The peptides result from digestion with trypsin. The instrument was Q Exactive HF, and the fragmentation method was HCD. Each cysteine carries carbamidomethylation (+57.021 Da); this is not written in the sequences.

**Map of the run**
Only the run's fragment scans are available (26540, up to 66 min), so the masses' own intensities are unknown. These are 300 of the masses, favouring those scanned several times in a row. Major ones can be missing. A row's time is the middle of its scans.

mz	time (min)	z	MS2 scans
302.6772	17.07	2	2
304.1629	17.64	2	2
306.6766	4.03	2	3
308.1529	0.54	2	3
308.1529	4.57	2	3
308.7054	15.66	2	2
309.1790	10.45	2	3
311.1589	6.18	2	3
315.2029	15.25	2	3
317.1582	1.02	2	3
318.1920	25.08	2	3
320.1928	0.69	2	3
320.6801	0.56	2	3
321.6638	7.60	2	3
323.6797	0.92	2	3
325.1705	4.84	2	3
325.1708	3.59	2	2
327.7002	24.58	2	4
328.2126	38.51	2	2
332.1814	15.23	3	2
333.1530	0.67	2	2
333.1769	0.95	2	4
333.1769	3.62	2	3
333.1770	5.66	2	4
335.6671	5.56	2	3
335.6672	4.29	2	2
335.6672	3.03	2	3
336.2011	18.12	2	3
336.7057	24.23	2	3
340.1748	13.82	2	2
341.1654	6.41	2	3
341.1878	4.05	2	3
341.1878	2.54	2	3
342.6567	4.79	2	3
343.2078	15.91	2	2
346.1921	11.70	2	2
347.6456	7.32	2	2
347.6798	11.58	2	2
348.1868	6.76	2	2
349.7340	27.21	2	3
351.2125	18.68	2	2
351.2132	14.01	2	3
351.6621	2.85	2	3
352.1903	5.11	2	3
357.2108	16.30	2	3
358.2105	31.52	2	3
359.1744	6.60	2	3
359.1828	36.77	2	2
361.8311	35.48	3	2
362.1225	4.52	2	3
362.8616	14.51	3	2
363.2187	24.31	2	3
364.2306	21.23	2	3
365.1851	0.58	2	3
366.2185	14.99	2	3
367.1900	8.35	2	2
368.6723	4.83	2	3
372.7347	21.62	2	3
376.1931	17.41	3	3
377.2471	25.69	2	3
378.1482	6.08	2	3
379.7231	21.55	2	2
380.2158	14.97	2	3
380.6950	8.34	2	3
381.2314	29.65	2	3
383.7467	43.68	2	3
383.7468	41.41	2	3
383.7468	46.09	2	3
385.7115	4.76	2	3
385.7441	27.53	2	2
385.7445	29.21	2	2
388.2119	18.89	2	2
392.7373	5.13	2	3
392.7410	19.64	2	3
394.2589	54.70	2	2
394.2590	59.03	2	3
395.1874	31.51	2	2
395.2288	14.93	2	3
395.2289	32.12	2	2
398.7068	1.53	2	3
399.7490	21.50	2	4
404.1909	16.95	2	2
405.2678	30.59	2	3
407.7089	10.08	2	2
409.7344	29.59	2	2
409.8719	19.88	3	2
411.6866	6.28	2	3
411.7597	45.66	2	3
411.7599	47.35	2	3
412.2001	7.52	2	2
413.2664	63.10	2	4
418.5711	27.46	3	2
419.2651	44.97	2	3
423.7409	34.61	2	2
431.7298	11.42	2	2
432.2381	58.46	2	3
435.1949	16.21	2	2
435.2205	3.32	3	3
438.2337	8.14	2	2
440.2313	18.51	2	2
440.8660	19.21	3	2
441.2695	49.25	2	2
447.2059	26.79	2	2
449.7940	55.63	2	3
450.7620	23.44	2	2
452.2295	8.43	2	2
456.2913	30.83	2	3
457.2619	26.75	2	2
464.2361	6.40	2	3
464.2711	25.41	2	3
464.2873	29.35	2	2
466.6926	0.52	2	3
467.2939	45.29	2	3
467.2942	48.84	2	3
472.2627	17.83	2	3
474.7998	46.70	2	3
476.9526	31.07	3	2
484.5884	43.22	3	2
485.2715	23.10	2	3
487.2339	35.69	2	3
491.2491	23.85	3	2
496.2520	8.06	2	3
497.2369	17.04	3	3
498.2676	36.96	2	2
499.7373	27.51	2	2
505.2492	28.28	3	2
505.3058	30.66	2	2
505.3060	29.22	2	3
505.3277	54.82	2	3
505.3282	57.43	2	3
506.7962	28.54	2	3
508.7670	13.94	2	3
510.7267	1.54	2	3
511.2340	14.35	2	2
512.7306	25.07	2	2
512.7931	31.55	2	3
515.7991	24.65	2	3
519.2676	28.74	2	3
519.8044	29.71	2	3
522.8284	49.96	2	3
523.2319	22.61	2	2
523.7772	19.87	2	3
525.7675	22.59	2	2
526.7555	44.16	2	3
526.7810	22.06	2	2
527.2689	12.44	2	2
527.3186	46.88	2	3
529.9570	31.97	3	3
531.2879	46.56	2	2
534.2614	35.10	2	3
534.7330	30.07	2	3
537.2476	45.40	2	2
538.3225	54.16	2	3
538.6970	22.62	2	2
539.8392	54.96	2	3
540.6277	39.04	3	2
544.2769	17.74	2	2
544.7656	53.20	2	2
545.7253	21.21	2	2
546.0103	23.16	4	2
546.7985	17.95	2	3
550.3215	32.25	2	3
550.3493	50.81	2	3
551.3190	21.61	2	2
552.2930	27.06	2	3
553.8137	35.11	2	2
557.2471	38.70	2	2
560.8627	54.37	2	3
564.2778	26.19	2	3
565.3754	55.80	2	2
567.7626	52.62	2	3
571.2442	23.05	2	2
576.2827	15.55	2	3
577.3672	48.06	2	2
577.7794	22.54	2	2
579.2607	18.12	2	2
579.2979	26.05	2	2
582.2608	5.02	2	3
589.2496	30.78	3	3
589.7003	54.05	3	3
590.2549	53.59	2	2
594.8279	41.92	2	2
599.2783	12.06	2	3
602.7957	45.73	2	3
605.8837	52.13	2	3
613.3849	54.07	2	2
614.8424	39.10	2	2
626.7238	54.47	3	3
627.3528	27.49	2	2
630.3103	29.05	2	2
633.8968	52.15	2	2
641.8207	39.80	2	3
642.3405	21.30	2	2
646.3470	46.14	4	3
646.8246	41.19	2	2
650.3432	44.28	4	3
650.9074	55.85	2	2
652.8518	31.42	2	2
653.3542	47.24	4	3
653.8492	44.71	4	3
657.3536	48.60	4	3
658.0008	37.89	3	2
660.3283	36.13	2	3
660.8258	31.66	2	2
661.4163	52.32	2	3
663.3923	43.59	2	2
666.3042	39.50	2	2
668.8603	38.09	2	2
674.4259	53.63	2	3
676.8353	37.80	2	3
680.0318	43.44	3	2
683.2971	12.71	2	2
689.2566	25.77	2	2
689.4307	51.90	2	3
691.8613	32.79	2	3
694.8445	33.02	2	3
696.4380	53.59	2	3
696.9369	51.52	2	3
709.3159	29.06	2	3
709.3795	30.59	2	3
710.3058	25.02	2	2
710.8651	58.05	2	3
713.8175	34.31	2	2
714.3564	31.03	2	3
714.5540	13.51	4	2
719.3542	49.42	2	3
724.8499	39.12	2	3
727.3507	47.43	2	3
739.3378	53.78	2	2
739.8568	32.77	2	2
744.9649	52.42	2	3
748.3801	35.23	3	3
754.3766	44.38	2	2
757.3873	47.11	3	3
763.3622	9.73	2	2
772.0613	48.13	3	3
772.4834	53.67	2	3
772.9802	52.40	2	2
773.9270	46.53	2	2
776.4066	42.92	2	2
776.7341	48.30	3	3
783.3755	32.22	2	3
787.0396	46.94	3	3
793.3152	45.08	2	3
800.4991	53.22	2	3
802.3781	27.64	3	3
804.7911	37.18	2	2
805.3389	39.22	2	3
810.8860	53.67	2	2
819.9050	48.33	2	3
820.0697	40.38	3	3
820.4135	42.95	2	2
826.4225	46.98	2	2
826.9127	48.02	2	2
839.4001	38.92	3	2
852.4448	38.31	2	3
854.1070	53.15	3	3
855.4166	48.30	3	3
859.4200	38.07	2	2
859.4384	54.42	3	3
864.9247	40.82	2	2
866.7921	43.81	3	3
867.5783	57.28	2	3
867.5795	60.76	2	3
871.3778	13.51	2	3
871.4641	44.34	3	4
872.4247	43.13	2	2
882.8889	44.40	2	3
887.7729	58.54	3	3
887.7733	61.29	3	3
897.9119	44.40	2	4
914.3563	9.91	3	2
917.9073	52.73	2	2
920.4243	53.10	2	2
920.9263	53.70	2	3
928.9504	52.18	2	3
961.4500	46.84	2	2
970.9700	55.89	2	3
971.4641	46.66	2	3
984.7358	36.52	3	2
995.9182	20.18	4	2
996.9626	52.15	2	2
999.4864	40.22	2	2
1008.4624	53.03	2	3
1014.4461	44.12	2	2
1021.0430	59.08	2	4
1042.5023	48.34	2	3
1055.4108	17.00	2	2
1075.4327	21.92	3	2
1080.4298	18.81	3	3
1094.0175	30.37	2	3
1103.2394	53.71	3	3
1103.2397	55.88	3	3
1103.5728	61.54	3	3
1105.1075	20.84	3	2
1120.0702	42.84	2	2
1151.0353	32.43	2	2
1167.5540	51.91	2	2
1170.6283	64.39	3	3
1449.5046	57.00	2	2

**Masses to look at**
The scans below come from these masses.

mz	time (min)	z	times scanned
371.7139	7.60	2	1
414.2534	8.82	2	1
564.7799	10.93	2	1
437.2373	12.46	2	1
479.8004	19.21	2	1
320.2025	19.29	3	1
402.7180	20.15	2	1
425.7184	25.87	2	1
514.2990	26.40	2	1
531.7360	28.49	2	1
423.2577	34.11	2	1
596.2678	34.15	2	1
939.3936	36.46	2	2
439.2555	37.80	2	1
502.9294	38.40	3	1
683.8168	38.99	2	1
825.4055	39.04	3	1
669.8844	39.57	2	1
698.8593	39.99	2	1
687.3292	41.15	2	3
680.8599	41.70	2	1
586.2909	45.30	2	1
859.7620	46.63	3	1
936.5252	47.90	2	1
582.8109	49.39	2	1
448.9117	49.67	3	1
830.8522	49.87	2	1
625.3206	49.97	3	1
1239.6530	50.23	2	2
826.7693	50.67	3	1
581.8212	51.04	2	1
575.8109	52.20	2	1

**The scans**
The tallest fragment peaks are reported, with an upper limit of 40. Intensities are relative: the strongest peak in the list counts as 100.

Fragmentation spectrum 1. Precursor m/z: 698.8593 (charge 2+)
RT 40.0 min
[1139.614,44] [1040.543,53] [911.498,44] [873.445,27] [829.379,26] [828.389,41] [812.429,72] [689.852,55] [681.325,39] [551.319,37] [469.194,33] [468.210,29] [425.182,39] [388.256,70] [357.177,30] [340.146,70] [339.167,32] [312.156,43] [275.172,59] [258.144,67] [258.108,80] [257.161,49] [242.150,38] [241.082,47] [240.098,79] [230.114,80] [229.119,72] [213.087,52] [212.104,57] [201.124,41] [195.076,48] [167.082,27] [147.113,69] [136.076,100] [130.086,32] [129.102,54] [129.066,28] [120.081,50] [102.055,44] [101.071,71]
Leading candidate: QEVEVNFYLQK
Probability: 0.99
Fragment ions: 101.071: a1; 102.055: imm(E); 120.081: imm(F); 129.102: y1-H2O; 130.086: y1-NH3; 136.076: imm(Y); 147.113: y1; 201.124: int EV-CO; 229.119: int EV; 230.114: a2; 240.098: b2-H2O; 241.082: b2-NH3; 242.150: int LQ; 257.161: y2-H2O; 258.108: b2; 258.144: y2-NH3; 275.172: y2; 339.167: b3-H2O; 340.146: b3-NH3; 357.177: b3; 388.256: y3; 425.182: int NFY; 468.210: b4-H2O; 469.194: b4-NH3; 551.319: y4; 681.325: b6-H2O; 689.852: p-H2O(2+); 812.429: y6; 828.389: b7-H2O; 829.379: b7-NH3; 911.498: y7; 1040.543: y8; 1139.614: y9

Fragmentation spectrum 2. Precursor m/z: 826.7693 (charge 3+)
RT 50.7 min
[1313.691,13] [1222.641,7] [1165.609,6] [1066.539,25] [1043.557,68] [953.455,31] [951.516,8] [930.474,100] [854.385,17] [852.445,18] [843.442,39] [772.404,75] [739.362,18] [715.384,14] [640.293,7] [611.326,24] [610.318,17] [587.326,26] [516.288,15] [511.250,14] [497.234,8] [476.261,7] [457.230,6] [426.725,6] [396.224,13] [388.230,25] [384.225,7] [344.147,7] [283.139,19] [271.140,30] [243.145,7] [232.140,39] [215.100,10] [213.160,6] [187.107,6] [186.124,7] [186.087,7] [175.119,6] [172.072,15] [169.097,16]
Leading candidate: VDPANIDEVIVGNVLSAGQAQGVGR
Probability: 0.99
Fragment ions: 169.097: int PA; 172.072: int GN; 175.119: y1; 186.087: int AN; 187.107: a2; 213.160: int VI; 215.100: b2; 232.140: y2; 271.140: int VGN; 283.139: int PAN; 344.147: int DEV; 384.225: int IVGN; 388.230: y4; 396.224: int PANI; 457.230: y10-NH3(2+); 497.234: b5; 511.250: int PANID; 516.288: y5; 587.326: y6; 610.318: b6; 640.293: int PANIDE; 715.384: y7; 772.404: y8; 843.442: y9; 854.385: b8; 930.474: y10; 953.455: b9; 1043.557: y11; 1066.539: b10; 1165.609: b11; 1313.691: y14

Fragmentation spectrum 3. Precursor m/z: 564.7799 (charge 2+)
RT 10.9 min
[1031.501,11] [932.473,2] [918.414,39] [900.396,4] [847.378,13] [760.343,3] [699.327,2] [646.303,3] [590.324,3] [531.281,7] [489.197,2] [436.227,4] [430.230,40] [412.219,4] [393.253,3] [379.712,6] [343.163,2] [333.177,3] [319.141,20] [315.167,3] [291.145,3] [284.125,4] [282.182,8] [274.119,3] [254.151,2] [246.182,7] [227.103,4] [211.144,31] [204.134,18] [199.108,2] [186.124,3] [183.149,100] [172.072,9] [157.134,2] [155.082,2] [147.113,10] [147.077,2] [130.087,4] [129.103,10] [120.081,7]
Leading candidate: PIASNDTPEGK
Probability: 0.99
Fragment ions: 129.103: y1-H2O; 130.087: y1-NH3; 147.113: y1; 183.149: a2; 186.124: y2-H2O; 199.108: int TP; 204.134: y2; 211.144: b2; 227.103: int PE; 282.182: b3; 284.125: int PEG; 315.167: y3-H2O; 333.177: y3; 412.219: y4-H2O; 430.230: y4; 531.281: y5; 646.303: y6; 699.327: b7; 760.343: y7; 847.378: y8; 900.396: y9-H2O; 918.414: y9; 1031.501: y10

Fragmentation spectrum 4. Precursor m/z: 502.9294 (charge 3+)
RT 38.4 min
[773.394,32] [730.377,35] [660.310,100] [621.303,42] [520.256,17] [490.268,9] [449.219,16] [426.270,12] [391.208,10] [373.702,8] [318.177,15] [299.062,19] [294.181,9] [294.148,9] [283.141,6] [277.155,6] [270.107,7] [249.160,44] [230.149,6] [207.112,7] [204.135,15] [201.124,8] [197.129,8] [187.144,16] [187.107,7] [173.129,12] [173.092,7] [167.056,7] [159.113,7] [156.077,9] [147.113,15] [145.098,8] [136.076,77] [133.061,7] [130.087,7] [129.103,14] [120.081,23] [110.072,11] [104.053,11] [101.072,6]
Leading candidate: AYRPGDILTAMNGK
Probability: 0.99
Fragment ions: 104.053: imm(M); 129.103: y1-H2O; 130.087: y1-NH3; 136.076: imm(Y); 145.098: int TA-CO; 147.113: y1; 173.092: int TA; 187.107: y2-NH3; 204.135: y2; 207.112: a2; 270.107: int PGD; 318.177: y3; 391.208: b3; 449.219: y4; 520.256: y5; 621.303: y6; 660.310: b6; 773.394: b7

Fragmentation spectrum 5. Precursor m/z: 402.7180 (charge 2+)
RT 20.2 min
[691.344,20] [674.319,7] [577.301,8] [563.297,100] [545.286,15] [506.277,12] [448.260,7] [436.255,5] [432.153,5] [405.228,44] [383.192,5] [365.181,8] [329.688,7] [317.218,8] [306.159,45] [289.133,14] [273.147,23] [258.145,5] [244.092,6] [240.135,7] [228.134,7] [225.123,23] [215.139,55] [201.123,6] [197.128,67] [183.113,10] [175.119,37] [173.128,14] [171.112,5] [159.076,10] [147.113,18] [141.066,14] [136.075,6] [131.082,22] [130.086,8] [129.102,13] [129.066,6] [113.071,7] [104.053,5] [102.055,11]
Leading candidate: LNEMGIK
Probability: 0.90
Fragment ions: 102.055: imm(E); 104.053: imm(M); 129.102: y1-H2O; 130.086: y1-NH3; 147.113: y1; 228.134: b2; 317.218: y3; 448.260: y4; 577.301: y5; 674.319: y6-NH3; 691.344: y6

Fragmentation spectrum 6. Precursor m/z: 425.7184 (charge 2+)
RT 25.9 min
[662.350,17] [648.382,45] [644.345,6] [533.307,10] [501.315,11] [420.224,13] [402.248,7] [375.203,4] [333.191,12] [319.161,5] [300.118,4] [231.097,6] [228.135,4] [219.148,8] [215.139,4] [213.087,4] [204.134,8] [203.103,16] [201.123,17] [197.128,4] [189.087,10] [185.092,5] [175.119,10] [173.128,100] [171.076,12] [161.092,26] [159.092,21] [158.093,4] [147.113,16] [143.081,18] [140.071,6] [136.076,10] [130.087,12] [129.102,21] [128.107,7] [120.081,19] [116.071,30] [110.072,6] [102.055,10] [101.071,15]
Leading candidate: STELSWK
Probability: 0.99
Fragment ions: 102.055: imm(E); 129.102: y1-H2O; 130.087: y1-NH3; 147.113: y1; 159.092: imm(W); 161.092: a2; 171.076: b2-H2O; 189.087: b2; 300.118: b3-H2O; 333.191: y2; 420.224: y3; 533.307: y4; 644.345: y5-H2O; 662.350: y5

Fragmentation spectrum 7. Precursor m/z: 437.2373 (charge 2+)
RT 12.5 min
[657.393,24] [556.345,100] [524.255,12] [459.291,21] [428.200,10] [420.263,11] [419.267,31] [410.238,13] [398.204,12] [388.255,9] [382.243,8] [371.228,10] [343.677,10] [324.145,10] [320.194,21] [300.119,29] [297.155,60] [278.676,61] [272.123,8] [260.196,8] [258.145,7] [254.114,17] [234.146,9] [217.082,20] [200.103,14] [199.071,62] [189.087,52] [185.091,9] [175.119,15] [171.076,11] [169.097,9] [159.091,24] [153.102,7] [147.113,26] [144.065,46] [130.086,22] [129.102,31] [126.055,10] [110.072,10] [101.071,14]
Leading candidate: DTTPAQIK
Probability: 0.99
Fragment ions: 101.071: imm(Q); 129.102: y1-H2O; 130.086: y1-NH3; 147.113: y1; 169.097: int PA; 189.087: a2; 199.071: b2-H2O; 200.103: int AQ; 217.082: b2; 260.196: y2; 278.676: y5(2+); 297.155: int PAQ; 300.119: b3-H2O; 320.194: y6-H2O(2+); 371.228: y3-NH3; 388.255: y3; 398.204: int TPAQ; 410.238: int PAQI; 459.291: y4; 556.345: y5; 657.393: y6

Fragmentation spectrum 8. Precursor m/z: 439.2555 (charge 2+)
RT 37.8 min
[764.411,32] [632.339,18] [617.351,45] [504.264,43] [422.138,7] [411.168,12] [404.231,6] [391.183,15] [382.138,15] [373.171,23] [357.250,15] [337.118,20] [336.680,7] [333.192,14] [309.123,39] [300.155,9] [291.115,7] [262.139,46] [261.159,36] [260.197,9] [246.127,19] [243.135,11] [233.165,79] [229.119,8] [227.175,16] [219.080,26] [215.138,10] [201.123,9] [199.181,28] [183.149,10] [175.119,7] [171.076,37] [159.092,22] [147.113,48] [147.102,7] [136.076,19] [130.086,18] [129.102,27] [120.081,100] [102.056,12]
Leading candidate: IFILEDK
Probability: 0.98
Fragment ions: 102.056: imm(E); 120.081: imm(F); 129.102: y1-H2O; 130.086: y1-NH3; 147.113: y1; 199.181: int IL-CO; 215.138: int LE-CO; 227.175: int IL; 233.165: a2; 243.135: int LE; 261.159: b2; 262.139: y2; 373.171: y3-H2O; 391.183: y3; 504.264: y4; 617.351: y5; 764.411: y6

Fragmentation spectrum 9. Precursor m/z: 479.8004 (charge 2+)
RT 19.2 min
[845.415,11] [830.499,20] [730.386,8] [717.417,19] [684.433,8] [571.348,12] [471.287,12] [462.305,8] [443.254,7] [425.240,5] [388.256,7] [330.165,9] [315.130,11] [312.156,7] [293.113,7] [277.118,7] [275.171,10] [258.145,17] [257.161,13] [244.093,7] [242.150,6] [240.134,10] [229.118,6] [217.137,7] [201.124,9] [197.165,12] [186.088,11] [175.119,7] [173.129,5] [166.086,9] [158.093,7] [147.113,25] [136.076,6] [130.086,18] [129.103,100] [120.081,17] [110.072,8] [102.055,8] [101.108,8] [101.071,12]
Leading candidate: KLESIIQK
Probability: 0.99
Fragment ions: 101.071: imm(Q); 101.108: a1; 102.055: imm(E); 129.103: y1-H2O; 130.086: y1-NH3; 147.113: y1; 257.161: y2-H2O; 258.145: y2-NH3; 275.171: y2; 312.156: int LES-H2O; 330.165: int LES; 388.256: y3; 443.254: int LESI; 471.287: p-NH3(2+); 571.348: b5; 684.433: b6; 717.417: y6; 830.499: y7

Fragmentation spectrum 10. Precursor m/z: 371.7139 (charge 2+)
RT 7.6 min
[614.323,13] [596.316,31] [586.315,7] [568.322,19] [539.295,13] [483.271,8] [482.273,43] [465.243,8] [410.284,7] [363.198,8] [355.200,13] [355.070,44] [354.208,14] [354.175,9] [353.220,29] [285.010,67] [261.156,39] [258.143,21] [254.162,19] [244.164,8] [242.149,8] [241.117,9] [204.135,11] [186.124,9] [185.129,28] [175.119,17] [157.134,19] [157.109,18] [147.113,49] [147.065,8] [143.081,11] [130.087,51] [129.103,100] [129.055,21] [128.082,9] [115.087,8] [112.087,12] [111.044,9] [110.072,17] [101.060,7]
Leading candidate: RPIDGGK
Probability: 0.99
Fragment ions: 112.087: imm(R-NH3); 129.103: y1-H2O; 130.087: y1-NH3; 147.113: y1; 186.124: y2-H2O; 204.135: y2; 254.162: b2; 261.156: y3; 363.198: p-NH3(2+); 465.243: b4-NH3; 482.273: b4; 539.295: b5; 568.322: a6; 586.315: y6; 596.316: b6

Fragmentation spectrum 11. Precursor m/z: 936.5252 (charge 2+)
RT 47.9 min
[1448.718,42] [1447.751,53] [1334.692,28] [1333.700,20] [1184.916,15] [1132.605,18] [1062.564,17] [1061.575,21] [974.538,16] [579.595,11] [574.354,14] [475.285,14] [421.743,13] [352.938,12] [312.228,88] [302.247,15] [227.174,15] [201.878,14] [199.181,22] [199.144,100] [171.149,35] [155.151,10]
Leading candidate: VVLINGGSASASEIVSGALK
Probability: 0.90
Fragment ions: 171.149: a2; 199.144: b2; 199.181: int LI-CO; 227.174: int LI; 312.228: b3; 475.285: y5; 574.354: y6; 974.538: y10; 1061.575: y11; 1132.605: y12; 1333.700: y15; 1334.692: y15 13C; 1447.751: y16

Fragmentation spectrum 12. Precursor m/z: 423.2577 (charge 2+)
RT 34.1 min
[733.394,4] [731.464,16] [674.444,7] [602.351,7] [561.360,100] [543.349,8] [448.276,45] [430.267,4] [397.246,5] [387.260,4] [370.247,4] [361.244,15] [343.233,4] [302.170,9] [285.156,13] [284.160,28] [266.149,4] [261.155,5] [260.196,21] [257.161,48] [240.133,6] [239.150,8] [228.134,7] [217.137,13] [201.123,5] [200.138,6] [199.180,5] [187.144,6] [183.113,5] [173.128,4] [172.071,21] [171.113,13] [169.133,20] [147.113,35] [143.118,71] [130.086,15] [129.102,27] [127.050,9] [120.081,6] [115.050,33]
Leading candidate: GGGILSTLK
Probability: 0.99
Fragment ions: 115.050: b2; 129.102: y1-H2O; 130.086: y1-NH3; 143.118: int GI-CO; 147.113: y1; 171.113: int GI; 172.071: b3; 173.128: int LS-CO; 183.113: int LS-H2O; 201.123: int LS; 228.134: int GGI; 257.161: a4; 260.196: y2; 284.160: int LST-H2O; 285.156: b4; 302.170: int LST; 343.233: y3-H2O; 361.244: y3; 430.267: y4-H2O; 448.276: y4; 543.349: y5-H2O; 561.360: y5; 674.444: y6; 731.464: y7

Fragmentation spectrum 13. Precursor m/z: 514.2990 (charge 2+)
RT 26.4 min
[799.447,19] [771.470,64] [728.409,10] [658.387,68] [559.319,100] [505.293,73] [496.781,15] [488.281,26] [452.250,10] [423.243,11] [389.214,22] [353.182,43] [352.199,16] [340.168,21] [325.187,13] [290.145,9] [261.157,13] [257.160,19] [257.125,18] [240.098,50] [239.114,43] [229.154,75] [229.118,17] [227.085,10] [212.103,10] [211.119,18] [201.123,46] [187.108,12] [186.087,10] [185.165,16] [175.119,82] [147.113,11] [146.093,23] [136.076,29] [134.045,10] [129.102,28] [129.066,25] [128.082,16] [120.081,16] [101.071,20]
Leading candidate: QQLVAVVDR
Probability: 0.99
Fragment ions: 101.071: a1; 175.119: y1; 239.114: b2-H2O; 240.098: b2-NH3; 257.125: b2; 290.145: y2; 352.199: b3-H2O; 353.182: b3-NH3; 389.214: y3; 452.250: b4-NH3; 488.281: y4; 505.293: p-H2O(2+); 559.319: y5; 658.387: y6; 771.470: y7

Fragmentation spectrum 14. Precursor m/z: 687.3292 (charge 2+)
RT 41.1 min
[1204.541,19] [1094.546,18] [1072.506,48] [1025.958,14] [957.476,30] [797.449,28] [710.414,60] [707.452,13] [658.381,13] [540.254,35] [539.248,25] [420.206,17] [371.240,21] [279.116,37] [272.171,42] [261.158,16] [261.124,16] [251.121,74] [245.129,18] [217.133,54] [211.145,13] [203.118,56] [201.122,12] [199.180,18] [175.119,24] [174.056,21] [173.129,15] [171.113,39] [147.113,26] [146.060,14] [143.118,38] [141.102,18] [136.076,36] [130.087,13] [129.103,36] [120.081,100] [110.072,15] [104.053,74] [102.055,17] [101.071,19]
Leading candidate: GLMDCSPIEVPR
Probability: 0.99
Fragment ions: 102.055: imm(E); 104.053: imm(M); 143.118: a2; 171.113: b2; 175.119: y1; 272.171: y2; 371.240: y3; 710.414: y6; 797.449: y7; 957.476: y8; 1072.506: y9

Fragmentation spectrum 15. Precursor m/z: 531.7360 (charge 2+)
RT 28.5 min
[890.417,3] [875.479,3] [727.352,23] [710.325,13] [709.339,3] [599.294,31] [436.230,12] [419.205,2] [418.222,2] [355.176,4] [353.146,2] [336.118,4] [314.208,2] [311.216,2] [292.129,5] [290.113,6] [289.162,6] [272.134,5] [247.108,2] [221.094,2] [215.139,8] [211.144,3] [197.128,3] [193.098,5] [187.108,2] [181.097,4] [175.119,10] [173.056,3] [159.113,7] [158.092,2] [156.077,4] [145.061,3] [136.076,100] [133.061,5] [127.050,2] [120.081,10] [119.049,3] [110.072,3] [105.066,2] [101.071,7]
Leading candidate: DGYQYFNR
Probability: 0.99
Fragment ions: 101.071: imm(Q); 120.081: imm(F); 136.076: imm(Y); 145.061: a2; 158.092: y1-NH3; 173.056: b2; 175.119: y1; 193.098: int GY-CO; 221.094: int GY; 272.134: y2-NH3; 289.162: y2; 292.129: int YQ; 336.118: b3; 418.222: y3-H2O; 419.205: y3-NH3; 436.230: y3; 599.294: y4; 710.325: y5-NH3; 727.352: y5; 890.417: y6

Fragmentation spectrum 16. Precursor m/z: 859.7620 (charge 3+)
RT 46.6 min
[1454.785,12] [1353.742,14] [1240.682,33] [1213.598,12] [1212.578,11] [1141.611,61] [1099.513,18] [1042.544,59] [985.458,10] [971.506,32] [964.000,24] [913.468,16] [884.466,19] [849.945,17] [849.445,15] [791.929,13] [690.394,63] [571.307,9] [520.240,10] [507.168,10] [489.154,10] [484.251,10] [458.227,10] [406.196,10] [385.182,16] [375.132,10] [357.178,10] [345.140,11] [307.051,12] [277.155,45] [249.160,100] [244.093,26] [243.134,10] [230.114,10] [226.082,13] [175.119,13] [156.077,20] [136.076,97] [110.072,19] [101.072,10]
Leading candidate: YLENMTQDQTLVVASGHPTGLFR
Probability: 0.99
Fragment ions: 101.072: imm(Q); 110.072: imm(H); 136.076: imm(Y); 175.119: y1; 226.082: int EN-H2O; 230.114: int TQ; 243.134: int LE; 244.093: int EN; 249.160: a2; 277.155: b2; 345.140: int TQD; 357.178: int LEN; 375.132: int ENM; 406.196: b3; 520.240: b4; 571.307: y11(2+); 690.394: y6; 791.929: y15(2+); 849.445: y16(2+); 849.945: y16(2+) 13C; 884.466: y8; 913.468: y17(2+); 964.000: y18(2+); 971.506: y9; 1042.544: y10; 1141.611: y11; 1240.682: y12; 1353.742: y13; 1454.785: y14

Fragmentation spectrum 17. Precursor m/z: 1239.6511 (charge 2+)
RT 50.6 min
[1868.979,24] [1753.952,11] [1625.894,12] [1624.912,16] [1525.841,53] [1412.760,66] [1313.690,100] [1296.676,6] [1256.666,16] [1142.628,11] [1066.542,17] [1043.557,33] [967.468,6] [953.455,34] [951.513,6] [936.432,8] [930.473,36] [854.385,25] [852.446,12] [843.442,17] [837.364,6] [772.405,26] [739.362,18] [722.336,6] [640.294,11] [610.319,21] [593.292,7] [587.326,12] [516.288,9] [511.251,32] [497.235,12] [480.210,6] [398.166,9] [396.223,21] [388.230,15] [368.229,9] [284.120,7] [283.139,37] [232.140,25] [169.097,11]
Same neutral mass as scan 2, at another charge and at about the same time. Recurring here: that scan's y4, y5, y6, y8, y9, y10, y11 and y14.
Leading candidate: VDPANIDEVIVGNVLSAGQAQGVGR
Probability: 0.99
Fragment ions: 169.097: int PA; 232.140: y2; 283.139: int PAN; 388.230: y4; 396.223: int PANI; 398.166: int DPAN; 480.210: b5-NH3; 497.235: b5; 511.251: int PANID; 516.288: y5; 587.326: y6; 593.292: b6-NH3; 610.319: b6; 640.294: int PANIDE; 772.405: y8; 837.364: b8-NH3; 843.442: y9; 854.385: b8; 930.473: y10; 936.432: b9-NH3; 953.455: b9; 1043.557: y11; 1066.542: b10; 1142.628: y12; 1256.666: y13; 1313.690: y14; 1412.760: y15; 1525.841: y16; 1624.912: y17; 1753.952: y18; 1868.979: y19

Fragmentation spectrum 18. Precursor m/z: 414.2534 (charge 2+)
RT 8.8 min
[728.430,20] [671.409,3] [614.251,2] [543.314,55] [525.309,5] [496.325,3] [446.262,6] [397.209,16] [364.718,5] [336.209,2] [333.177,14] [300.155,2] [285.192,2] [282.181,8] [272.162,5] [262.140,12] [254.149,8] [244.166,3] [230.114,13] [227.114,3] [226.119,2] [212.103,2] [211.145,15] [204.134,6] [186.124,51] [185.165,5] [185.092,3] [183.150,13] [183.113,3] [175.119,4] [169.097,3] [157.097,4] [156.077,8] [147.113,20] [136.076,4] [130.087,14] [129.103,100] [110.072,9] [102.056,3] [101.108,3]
Leading candidate: VGKPLADK
Probability: 0.99
Fragment ions: 101.108: imm(K); 129.103: a2; 130.087: y1-NH3; 147.113: y1; 157.097: b2; 183.113: b4-NH3(2+); 183.150: int PL-CO; 186.124: int GK; 211.145: int PL; 262.140: y2; 272.162: y5(2+); 282.181: int PLA; 285.192: b3; 300.155: int LAD; 333.177: y3; 336.209: y6(2+); 364.718: y7(2+); 397.209: int PLAD; 446.262: y4; 525.309: y5-H2O; 543.314: y5; 671.409: y6; 728.430: y7

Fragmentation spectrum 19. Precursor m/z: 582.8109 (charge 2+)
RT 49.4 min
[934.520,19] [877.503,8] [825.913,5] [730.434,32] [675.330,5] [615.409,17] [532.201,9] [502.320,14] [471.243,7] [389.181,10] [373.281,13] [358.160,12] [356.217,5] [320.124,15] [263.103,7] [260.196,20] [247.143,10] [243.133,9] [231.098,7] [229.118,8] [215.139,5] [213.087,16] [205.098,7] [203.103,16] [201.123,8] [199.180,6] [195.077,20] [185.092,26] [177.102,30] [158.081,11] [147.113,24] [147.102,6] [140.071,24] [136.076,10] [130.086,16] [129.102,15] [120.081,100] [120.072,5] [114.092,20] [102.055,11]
Leading candidate: ETGFDLELLK
Probability: 0.99
Fragment ions: 102.055: a1; 120.081: imm(F); 129.102: y1-H2O; 130.086: y1-NH3; 147.113: y1; 177.102: int GF-CO; 201.123: int DL-CO; 203.103: a2; 205.098: int GF; 213.087: b2-H2O; 215.139: int LE-CO; 229.118: int DL; 231.098: b2; 243.133: int LE; 260.196: y2; 263.103: int FD; 320.124: int GFD; 356.217: int LEL; 358.160: int DLE; 373.281: y3; 471.243: int DLEL; 502.320: y4; 532.201: b5-H2O; 615.409: y5; 730.434: y6; 877.503: y7; 934.520: y8

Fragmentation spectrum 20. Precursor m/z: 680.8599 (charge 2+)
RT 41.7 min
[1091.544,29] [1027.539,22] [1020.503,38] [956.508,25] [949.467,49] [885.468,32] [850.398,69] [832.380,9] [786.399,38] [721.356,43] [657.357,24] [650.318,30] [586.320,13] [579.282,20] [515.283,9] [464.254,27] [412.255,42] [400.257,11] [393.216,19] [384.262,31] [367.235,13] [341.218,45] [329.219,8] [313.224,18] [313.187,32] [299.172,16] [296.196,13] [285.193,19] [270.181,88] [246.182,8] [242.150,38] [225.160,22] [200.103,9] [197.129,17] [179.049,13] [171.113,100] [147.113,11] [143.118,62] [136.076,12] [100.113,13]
Leading candidate: GLVAAVEAADAM(+15.99)VK
Probability: 0.99
Fragment ions: 143.118: a2; 147.113: y1; 171.113: b2; 242.150: int VAA; 246.182: y2; 270.181: b3; 313.224: a4; 329.219: y3-CH4SO; 341.218: b4; 384.262: a5; 393.216: y3; 400.257: y4-CH4SO; 412.255: b5; 464.254: y4; 515.283: y5-CH4SO; 579.282: y5; 586.320: y6-CH4SO; 650.318: y6; 657.357: y7-CH4SO; 721.356: y7; 786.399: y8-CH4SO; 832.380: y8-H2O; 850.398: y8; 885.468: y9-CH4SO; 949.467: y9; 956.508: y10-CH4SO; 1020.503: y10; 1027.539: y11-CH4SO; 1091.544: y11

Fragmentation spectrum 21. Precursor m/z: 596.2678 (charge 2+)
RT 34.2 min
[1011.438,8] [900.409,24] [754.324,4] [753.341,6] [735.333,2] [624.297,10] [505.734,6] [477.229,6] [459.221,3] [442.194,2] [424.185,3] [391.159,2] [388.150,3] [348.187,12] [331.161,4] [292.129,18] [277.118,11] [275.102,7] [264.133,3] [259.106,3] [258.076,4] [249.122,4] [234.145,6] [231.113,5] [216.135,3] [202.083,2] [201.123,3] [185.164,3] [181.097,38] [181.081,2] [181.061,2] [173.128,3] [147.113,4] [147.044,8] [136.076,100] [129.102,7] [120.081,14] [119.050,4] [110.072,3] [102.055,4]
Leading candidate: YQFEFENSK
Probability: 0.99
Fragment ions: 102.055: imm(E); 120.081: imm(F); 129.102: y1-H2O; 136.076: imm(Y); 147.113: y1; 202.083: int NS; 216.135: y2-H2O; 234.145: y2; 249.122: int FE-CO; 259.106: int FE-H2O; 264.133: a2; 275.102: b2-NH3; 277.118: int FE; 292.129: b2; 331.161: y3-NH3; 348.187: y3; 391.159: int FEN; 424.185: int FEF; 442.194: y7-NH3(2+); 459.221: y4-H2O; 477.229: y4; 505.734: y8-H2O(2+); 624.297: y5; 735.333: y6-H2O; 753.341: y6; 900.409: y7; 1011.438: y8-NH3

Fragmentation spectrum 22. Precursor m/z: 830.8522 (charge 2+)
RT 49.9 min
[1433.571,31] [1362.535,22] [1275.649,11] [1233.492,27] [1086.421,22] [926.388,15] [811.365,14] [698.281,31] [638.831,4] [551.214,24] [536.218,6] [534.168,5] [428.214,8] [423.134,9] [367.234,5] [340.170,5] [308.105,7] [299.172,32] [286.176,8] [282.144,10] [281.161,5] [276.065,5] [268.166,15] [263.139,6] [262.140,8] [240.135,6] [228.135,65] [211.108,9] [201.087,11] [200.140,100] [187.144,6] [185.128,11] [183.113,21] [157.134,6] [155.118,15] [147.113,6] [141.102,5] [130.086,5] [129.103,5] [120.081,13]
Leading candidate: NLAEFCDIFCEDK
Probability: 0.99
Fragment ions: 120.081: imm(F); 129.103: y1-H2O; 130.086: y1-NH3; 147.113: y1; 157.134: int LA-CO; 185.128: int LA; 200.140: a2; 201.087: int AE; 211.108: b2-NH3; 228.135: b2; 262.140: y2; 276.065: int CD; 281.161: b3-H2O; 282.144: b3-NH3; 299.172: b3; 308.105: int FC; 423.134: int FCD; 428.214: b4; 536.218: int FCDI; 551.214: y4; 698.281: y5; 811.365: y6; 926.388: y7; 1086.421: y8; 1233.492: y9; 1362.535: y10; 1433.571: y11

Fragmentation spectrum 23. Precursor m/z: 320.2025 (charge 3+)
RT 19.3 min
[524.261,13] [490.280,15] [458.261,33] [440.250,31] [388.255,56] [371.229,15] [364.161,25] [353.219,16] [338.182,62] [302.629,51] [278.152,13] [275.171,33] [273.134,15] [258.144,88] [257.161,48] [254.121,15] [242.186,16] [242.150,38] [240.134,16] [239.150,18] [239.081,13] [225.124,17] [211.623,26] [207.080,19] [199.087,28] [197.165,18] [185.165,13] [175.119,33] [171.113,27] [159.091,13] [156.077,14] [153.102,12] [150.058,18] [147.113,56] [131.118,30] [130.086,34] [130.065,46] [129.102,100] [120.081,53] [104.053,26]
Same neutral mass as scan 9, in a different charge state and at about the same time. The peaks in common include scan 9's y1, y2 and y3.
Leading candidate: KLESIIQK
Probability: 0.99
Fragment ions: 129.102: y1-H2O; 130.086: y1-NH3; 147.113: y1; 242.186: b2; 257.161: y2-H2O; 258.144: y2-NH3; 275.171: y2; 353.219: b3-H2O; 371.229: b3; 388.255: y3; 440.250: b4-H2O; 458.261: b4

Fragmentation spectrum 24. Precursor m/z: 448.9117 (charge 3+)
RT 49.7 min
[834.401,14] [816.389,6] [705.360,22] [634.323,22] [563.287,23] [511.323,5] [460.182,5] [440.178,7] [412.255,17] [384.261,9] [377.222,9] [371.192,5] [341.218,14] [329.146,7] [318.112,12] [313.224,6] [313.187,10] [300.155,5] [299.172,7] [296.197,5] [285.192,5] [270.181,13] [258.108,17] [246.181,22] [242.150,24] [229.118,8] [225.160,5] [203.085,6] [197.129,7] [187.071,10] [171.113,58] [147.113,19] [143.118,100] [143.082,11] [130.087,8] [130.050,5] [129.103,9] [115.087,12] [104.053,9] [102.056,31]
Against scan 20, the neutral mass is about 15.99 Da lighter. Shared peaks include that scan's b2, b3, b4, b5, y1 and y2. Moved by the same mass: that scan's y3 to 377.222, y5 to 563.287, y6 to 634.323, y7 to 705.360, y8 to 834.401.
Leading candidate: GLVAAVEAADAMVK
Probability: 0.99
Fragment ions: 102.056: imm(E); 104.053: imm(M); 115.087: int AA-CO; 129.103: y1-H2O; 130.087: y1-NH3; 143.082: int AA; 143.118: a2; 147.113: y1; 171.113: b2; 187.071: int AD; 203.085: int AM; 229.118: int VE; 242.150: int VAA; 246.181: y2; 258.108: int AAD; 270.181: b3; 300.155: int AVE; 313.224: a4; 318.112: int DAM; 329.146: int AADA; 341.218: b4; 371.192: int AAVE; 377.222: y3; 384.261: a5; 412.255: b5; 511.323: b6; 563.287: y5; 634.323: y6; 705.360: y7; 816.389: y8-H2O; 834.401: y8

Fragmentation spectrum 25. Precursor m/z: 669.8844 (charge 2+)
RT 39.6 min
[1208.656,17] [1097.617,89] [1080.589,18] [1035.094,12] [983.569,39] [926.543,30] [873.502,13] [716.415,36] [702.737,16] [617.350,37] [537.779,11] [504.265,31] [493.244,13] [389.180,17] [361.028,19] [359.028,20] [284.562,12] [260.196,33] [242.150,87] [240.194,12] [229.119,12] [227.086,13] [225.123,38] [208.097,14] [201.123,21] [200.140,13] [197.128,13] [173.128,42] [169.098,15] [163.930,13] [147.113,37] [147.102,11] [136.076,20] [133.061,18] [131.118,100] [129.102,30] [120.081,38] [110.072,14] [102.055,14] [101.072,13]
Leading candidate: LQNGPIVIDEIK
Probability: 0.99
Fragment ions: 101.072: imm(Q); 102.055: imm(E); 129.102: y1-H2O; 147.113: y1; 201.123: int ID-CO; 225.123: b2-NH3; 229.119: int ID; 242.150: b2; 260.196: y2; 493.244: b5-NH3; 504.265: y4; 617.350: y5; 716.415: y6; 926.543: y8; 983.569: y9; 1080.589: y10-NH3; 1097.617: y10; 1208.656: y11-NH3

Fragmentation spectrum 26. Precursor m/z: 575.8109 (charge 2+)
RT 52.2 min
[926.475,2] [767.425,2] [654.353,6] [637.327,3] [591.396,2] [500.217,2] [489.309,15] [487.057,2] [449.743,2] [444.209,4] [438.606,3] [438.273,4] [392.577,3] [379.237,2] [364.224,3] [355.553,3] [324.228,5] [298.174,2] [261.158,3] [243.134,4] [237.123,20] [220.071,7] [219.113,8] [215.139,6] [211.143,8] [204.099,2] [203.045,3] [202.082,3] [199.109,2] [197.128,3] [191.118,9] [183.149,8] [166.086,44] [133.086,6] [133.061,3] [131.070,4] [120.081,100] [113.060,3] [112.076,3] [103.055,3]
Leading candidate: ELNSPILFAF
Probability: 0.99
Fragment ions: 120.081: imm(F); 166.086: y1; 183.149: int PI-CO; 202.082: int NS; 211.143: int PI; 215.139: a2; 219.113: y2-H2O; 237.123: y2; 243.134: b2; 261.158: int LF; 298.174: int SPI; 324.228: int PIL; 444.209: b4; 767.425: b7

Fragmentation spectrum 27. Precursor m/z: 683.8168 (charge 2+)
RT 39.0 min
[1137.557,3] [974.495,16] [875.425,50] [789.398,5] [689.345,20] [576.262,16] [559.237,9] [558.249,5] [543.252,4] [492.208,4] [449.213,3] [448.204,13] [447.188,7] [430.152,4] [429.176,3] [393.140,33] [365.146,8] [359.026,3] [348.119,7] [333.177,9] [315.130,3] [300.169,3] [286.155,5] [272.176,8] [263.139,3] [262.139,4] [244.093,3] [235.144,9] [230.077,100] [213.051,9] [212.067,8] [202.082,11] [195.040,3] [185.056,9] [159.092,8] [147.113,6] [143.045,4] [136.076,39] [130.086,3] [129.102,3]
Leading candidate: DNYVWIQDADK
Probability: 0.99
Fragment ions: 129.102: y1-H2O; 130.086: y1-NH3; 136.076: imm(Y); 147.113: y1; 159.092: imm(W); 202.082: a2; 212.067: b2-H2O; 213.051: b2-NH3; 230.077: b2; 235.144: int YV-CO; 244.093: int QD; 262.139: y2; 263.139: int YV; 272.176: int WI-CO; 286.155: int VW; 300.169: int WI; 315.130: int QDA; 333.177: y3; 365.146: a3; 393.140: b3; 448.204: y4; 492.208: b4; 543.252: int WIQD; 558.249: y5-H2O; 559.237: y5-NH3; 576.262: y5; 689.345: y6; 875.425: y7; 974.495: y8; 1137.557: y9

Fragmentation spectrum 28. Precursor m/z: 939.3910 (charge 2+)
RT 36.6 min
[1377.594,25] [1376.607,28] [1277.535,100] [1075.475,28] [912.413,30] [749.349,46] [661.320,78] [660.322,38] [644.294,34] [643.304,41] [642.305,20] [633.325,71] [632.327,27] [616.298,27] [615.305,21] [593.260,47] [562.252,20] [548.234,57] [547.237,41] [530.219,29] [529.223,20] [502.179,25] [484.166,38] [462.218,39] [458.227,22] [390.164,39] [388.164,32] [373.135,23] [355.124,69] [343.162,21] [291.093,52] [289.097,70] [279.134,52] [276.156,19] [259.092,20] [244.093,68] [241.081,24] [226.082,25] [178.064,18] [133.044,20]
Leading candidate: EENEVSDYYGVMGEEK
Probability: 0.99
Fragment ions: 241.081: b2-H2O; 259.092: b2; 276.156: y2; 343.162: int NEV; 355.124: b3-H2O; 373.135: b3; 462.218: y4; 484.166: b4-H2O; 502.179: b4; 593.260: y5; 749.349: y7; 912.413: y8; 1075.475: y9; 1277.535: y11; 1376.607: y12

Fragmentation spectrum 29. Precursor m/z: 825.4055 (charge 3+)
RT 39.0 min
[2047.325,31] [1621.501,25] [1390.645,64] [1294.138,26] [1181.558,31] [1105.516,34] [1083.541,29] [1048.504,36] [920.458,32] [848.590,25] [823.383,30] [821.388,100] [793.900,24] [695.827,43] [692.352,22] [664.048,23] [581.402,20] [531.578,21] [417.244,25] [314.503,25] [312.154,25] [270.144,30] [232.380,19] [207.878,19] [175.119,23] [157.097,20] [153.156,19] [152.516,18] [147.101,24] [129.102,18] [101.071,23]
Leading candidate: EKCPDVIIQPSTGGAVGMTDLER via the M+1 peak
Probability: 0.90
Fragment ions: 101.071: imm(Q); 129.102: int VG-CO; 157.097: int VG; 175.119: y1; 312.154: int PDV; 417.244: y3; 695.827: y14(2+); 821.388: y7; 920.458: y8; 1048.504: y10; 1083.541: b9; 1105.516: y11; 1390.645: y14

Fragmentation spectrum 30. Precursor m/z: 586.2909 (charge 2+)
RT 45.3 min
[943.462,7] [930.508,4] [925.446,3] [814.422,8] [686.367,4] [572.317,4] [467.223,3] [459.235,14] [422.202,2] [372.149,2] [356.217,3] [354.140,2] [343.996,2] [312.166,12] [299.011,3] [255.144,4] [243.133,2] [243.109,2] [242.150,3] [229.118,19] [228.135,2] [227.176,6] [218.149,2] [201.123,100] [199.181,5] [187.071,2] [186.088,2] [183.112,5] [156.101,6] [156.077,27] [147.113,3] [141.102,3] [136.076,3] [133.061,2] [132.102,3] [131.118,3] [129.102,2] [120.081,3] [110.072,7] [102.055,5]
Leading candidate: DIEGANIFGVH
Probability: 0.99
Fragment ions: 102.055: imm(E); 110.072: imm(H); 120.081: imm(F); 156.077: y1; 186.088: int AN; 187.071: int EG; 201.123: a2; 228.135: int NI; 229.118: b2; 243.109: int GAN; 243.133: int IE; 255.144: y2; 312.166: y3; 372.149: int EGAN; 459.235: y4; 572.317: y5; 686.367: y6; 814.422: y8; 925.446: y9-H2O; 943.462: y9

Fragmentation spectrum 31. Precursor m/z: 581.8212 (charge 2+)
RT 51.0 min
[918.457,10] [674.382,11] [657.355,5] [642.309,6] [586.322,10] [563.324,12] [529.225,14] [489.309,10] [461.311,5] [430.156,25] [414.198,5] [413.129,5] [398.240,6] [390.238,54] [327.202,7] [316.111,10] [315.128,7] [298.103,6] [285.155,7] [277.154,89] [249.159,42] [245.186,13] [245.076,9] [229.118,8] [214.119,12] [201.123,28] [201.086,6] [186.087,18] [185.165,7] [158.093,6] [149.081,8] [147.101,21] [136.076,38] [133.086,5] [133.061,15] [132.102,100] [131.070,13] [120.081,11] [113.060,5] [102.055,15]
Leading candidate: YLIVNAEDIL
Probability: 0.99
Fragment ions: 102.055: imm(E); 132.102: y1; 136.076: imm(Y); 158.093: int NA-CO; 186.087: int NA; 201.086: int AE; 201.123: int DI-CO; 214.119: int VN; 229.118: int DI; 245.076: int ED; 245.186: y2; 249.159: a2; 277.154: b2; 285.155: int VNA; 298.103: int AED-H2O; 315.128: int NAE; 316.111: int AED; 327.202: int IVN; 390.238: b3; 398.240: int IVNA; 414.198: int VNAE; 430.156: int NAED; 461.311: a4; 489.309: b4; 586.322: b5-NH3; 657.355: b6-NH3; 674.382: b6; 918.457: b8

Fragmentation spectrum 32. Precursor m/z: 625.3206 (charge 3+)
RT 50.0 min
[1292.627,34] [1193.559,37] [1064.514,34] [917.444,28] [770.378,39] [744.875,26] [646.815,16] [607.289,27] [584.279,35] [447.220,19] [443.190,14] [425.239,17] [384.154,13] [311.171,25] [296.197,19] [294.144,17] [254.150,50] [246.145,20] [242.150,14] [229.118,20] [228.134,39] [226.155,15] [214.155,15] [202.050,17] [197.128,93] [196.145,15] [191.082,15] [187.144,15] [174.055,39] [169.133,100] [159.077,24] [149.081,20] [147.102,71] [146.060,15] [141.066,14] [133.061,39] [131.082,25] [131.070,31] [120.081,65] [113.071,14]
Leading candidate: GTINPVVEFFSVHNGEK
Probability: 0.99
Fragment ions: 120.081: imm(F); 131.082: a2; 141.066: b2-H2O; 159.077: b2; 254.150: b3-H2O; 296.197: int PVV; 311.171: int NPV; 425.239: int PVVE; 447.220: y4; 584.279: y5; 646.815: y11(2+); 744.875: y13(2+); 770.378: y7; 917.444: y8; 1064.514: y9; 1193.559: y10; 1292.627: y11

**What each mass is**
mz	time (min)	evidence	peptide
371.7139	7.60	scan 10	RPIDGGK
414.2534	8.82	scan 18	VGKPLADK
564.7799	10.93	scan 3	PIASNDTPEGK
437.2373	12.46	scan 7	DTTPAQIK
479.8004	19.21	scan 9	KLESIIQK
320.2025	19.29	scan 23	KLESIIQK
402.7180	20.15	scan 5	LNEMGIK
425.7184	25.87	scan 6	STELSWK
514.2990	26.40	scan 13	QQLVAVVDR
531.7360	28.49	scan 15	DGYQYFNR
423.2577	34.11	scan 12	GGGILSTLK
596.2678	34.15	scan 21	YQFEFENSK
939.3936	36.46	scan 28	EENEVSDYYGVMGEEK
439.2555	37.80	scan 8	IFILEDK
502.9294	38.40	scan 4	AYRPGDILTAMNGK
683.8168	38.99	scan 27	DNYVWIQDADK
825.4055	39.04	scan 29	EKCPDVIIQPSTGGAVGMTDLER via the M+1 peak
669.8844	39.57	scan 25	LQNGPIVIDEIK
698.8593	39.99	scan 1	QEVEVNFYLQK
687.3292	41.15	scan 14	GLMDCSPIEVPR
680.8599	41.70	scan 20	GLVAAVEAADAM(+15.99)VK
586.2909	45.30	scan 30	DIEGANIFGVH
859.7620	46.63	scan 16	YLENMTQDQTLVVASGHPTGLFR
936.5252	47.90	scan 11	VVLINGGSASASEIVSGALK
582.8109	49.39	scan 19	ETGFDLELLK
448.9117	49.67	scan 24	GLVAAVEAADAMVK
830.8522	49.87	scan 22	NLAEFCDIFCEDK
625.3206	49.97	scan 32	GTINPVVEFFSVHNGEK
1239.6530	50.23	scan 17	VDPANIDEVIVGNVLSAGQAQGVGR
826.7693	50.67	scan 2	VDPANIDEVIVGNVLSAGQAQGVGR
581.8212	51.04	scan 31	YLIVNAEDIL
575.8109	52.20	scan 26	ELNSPILFAF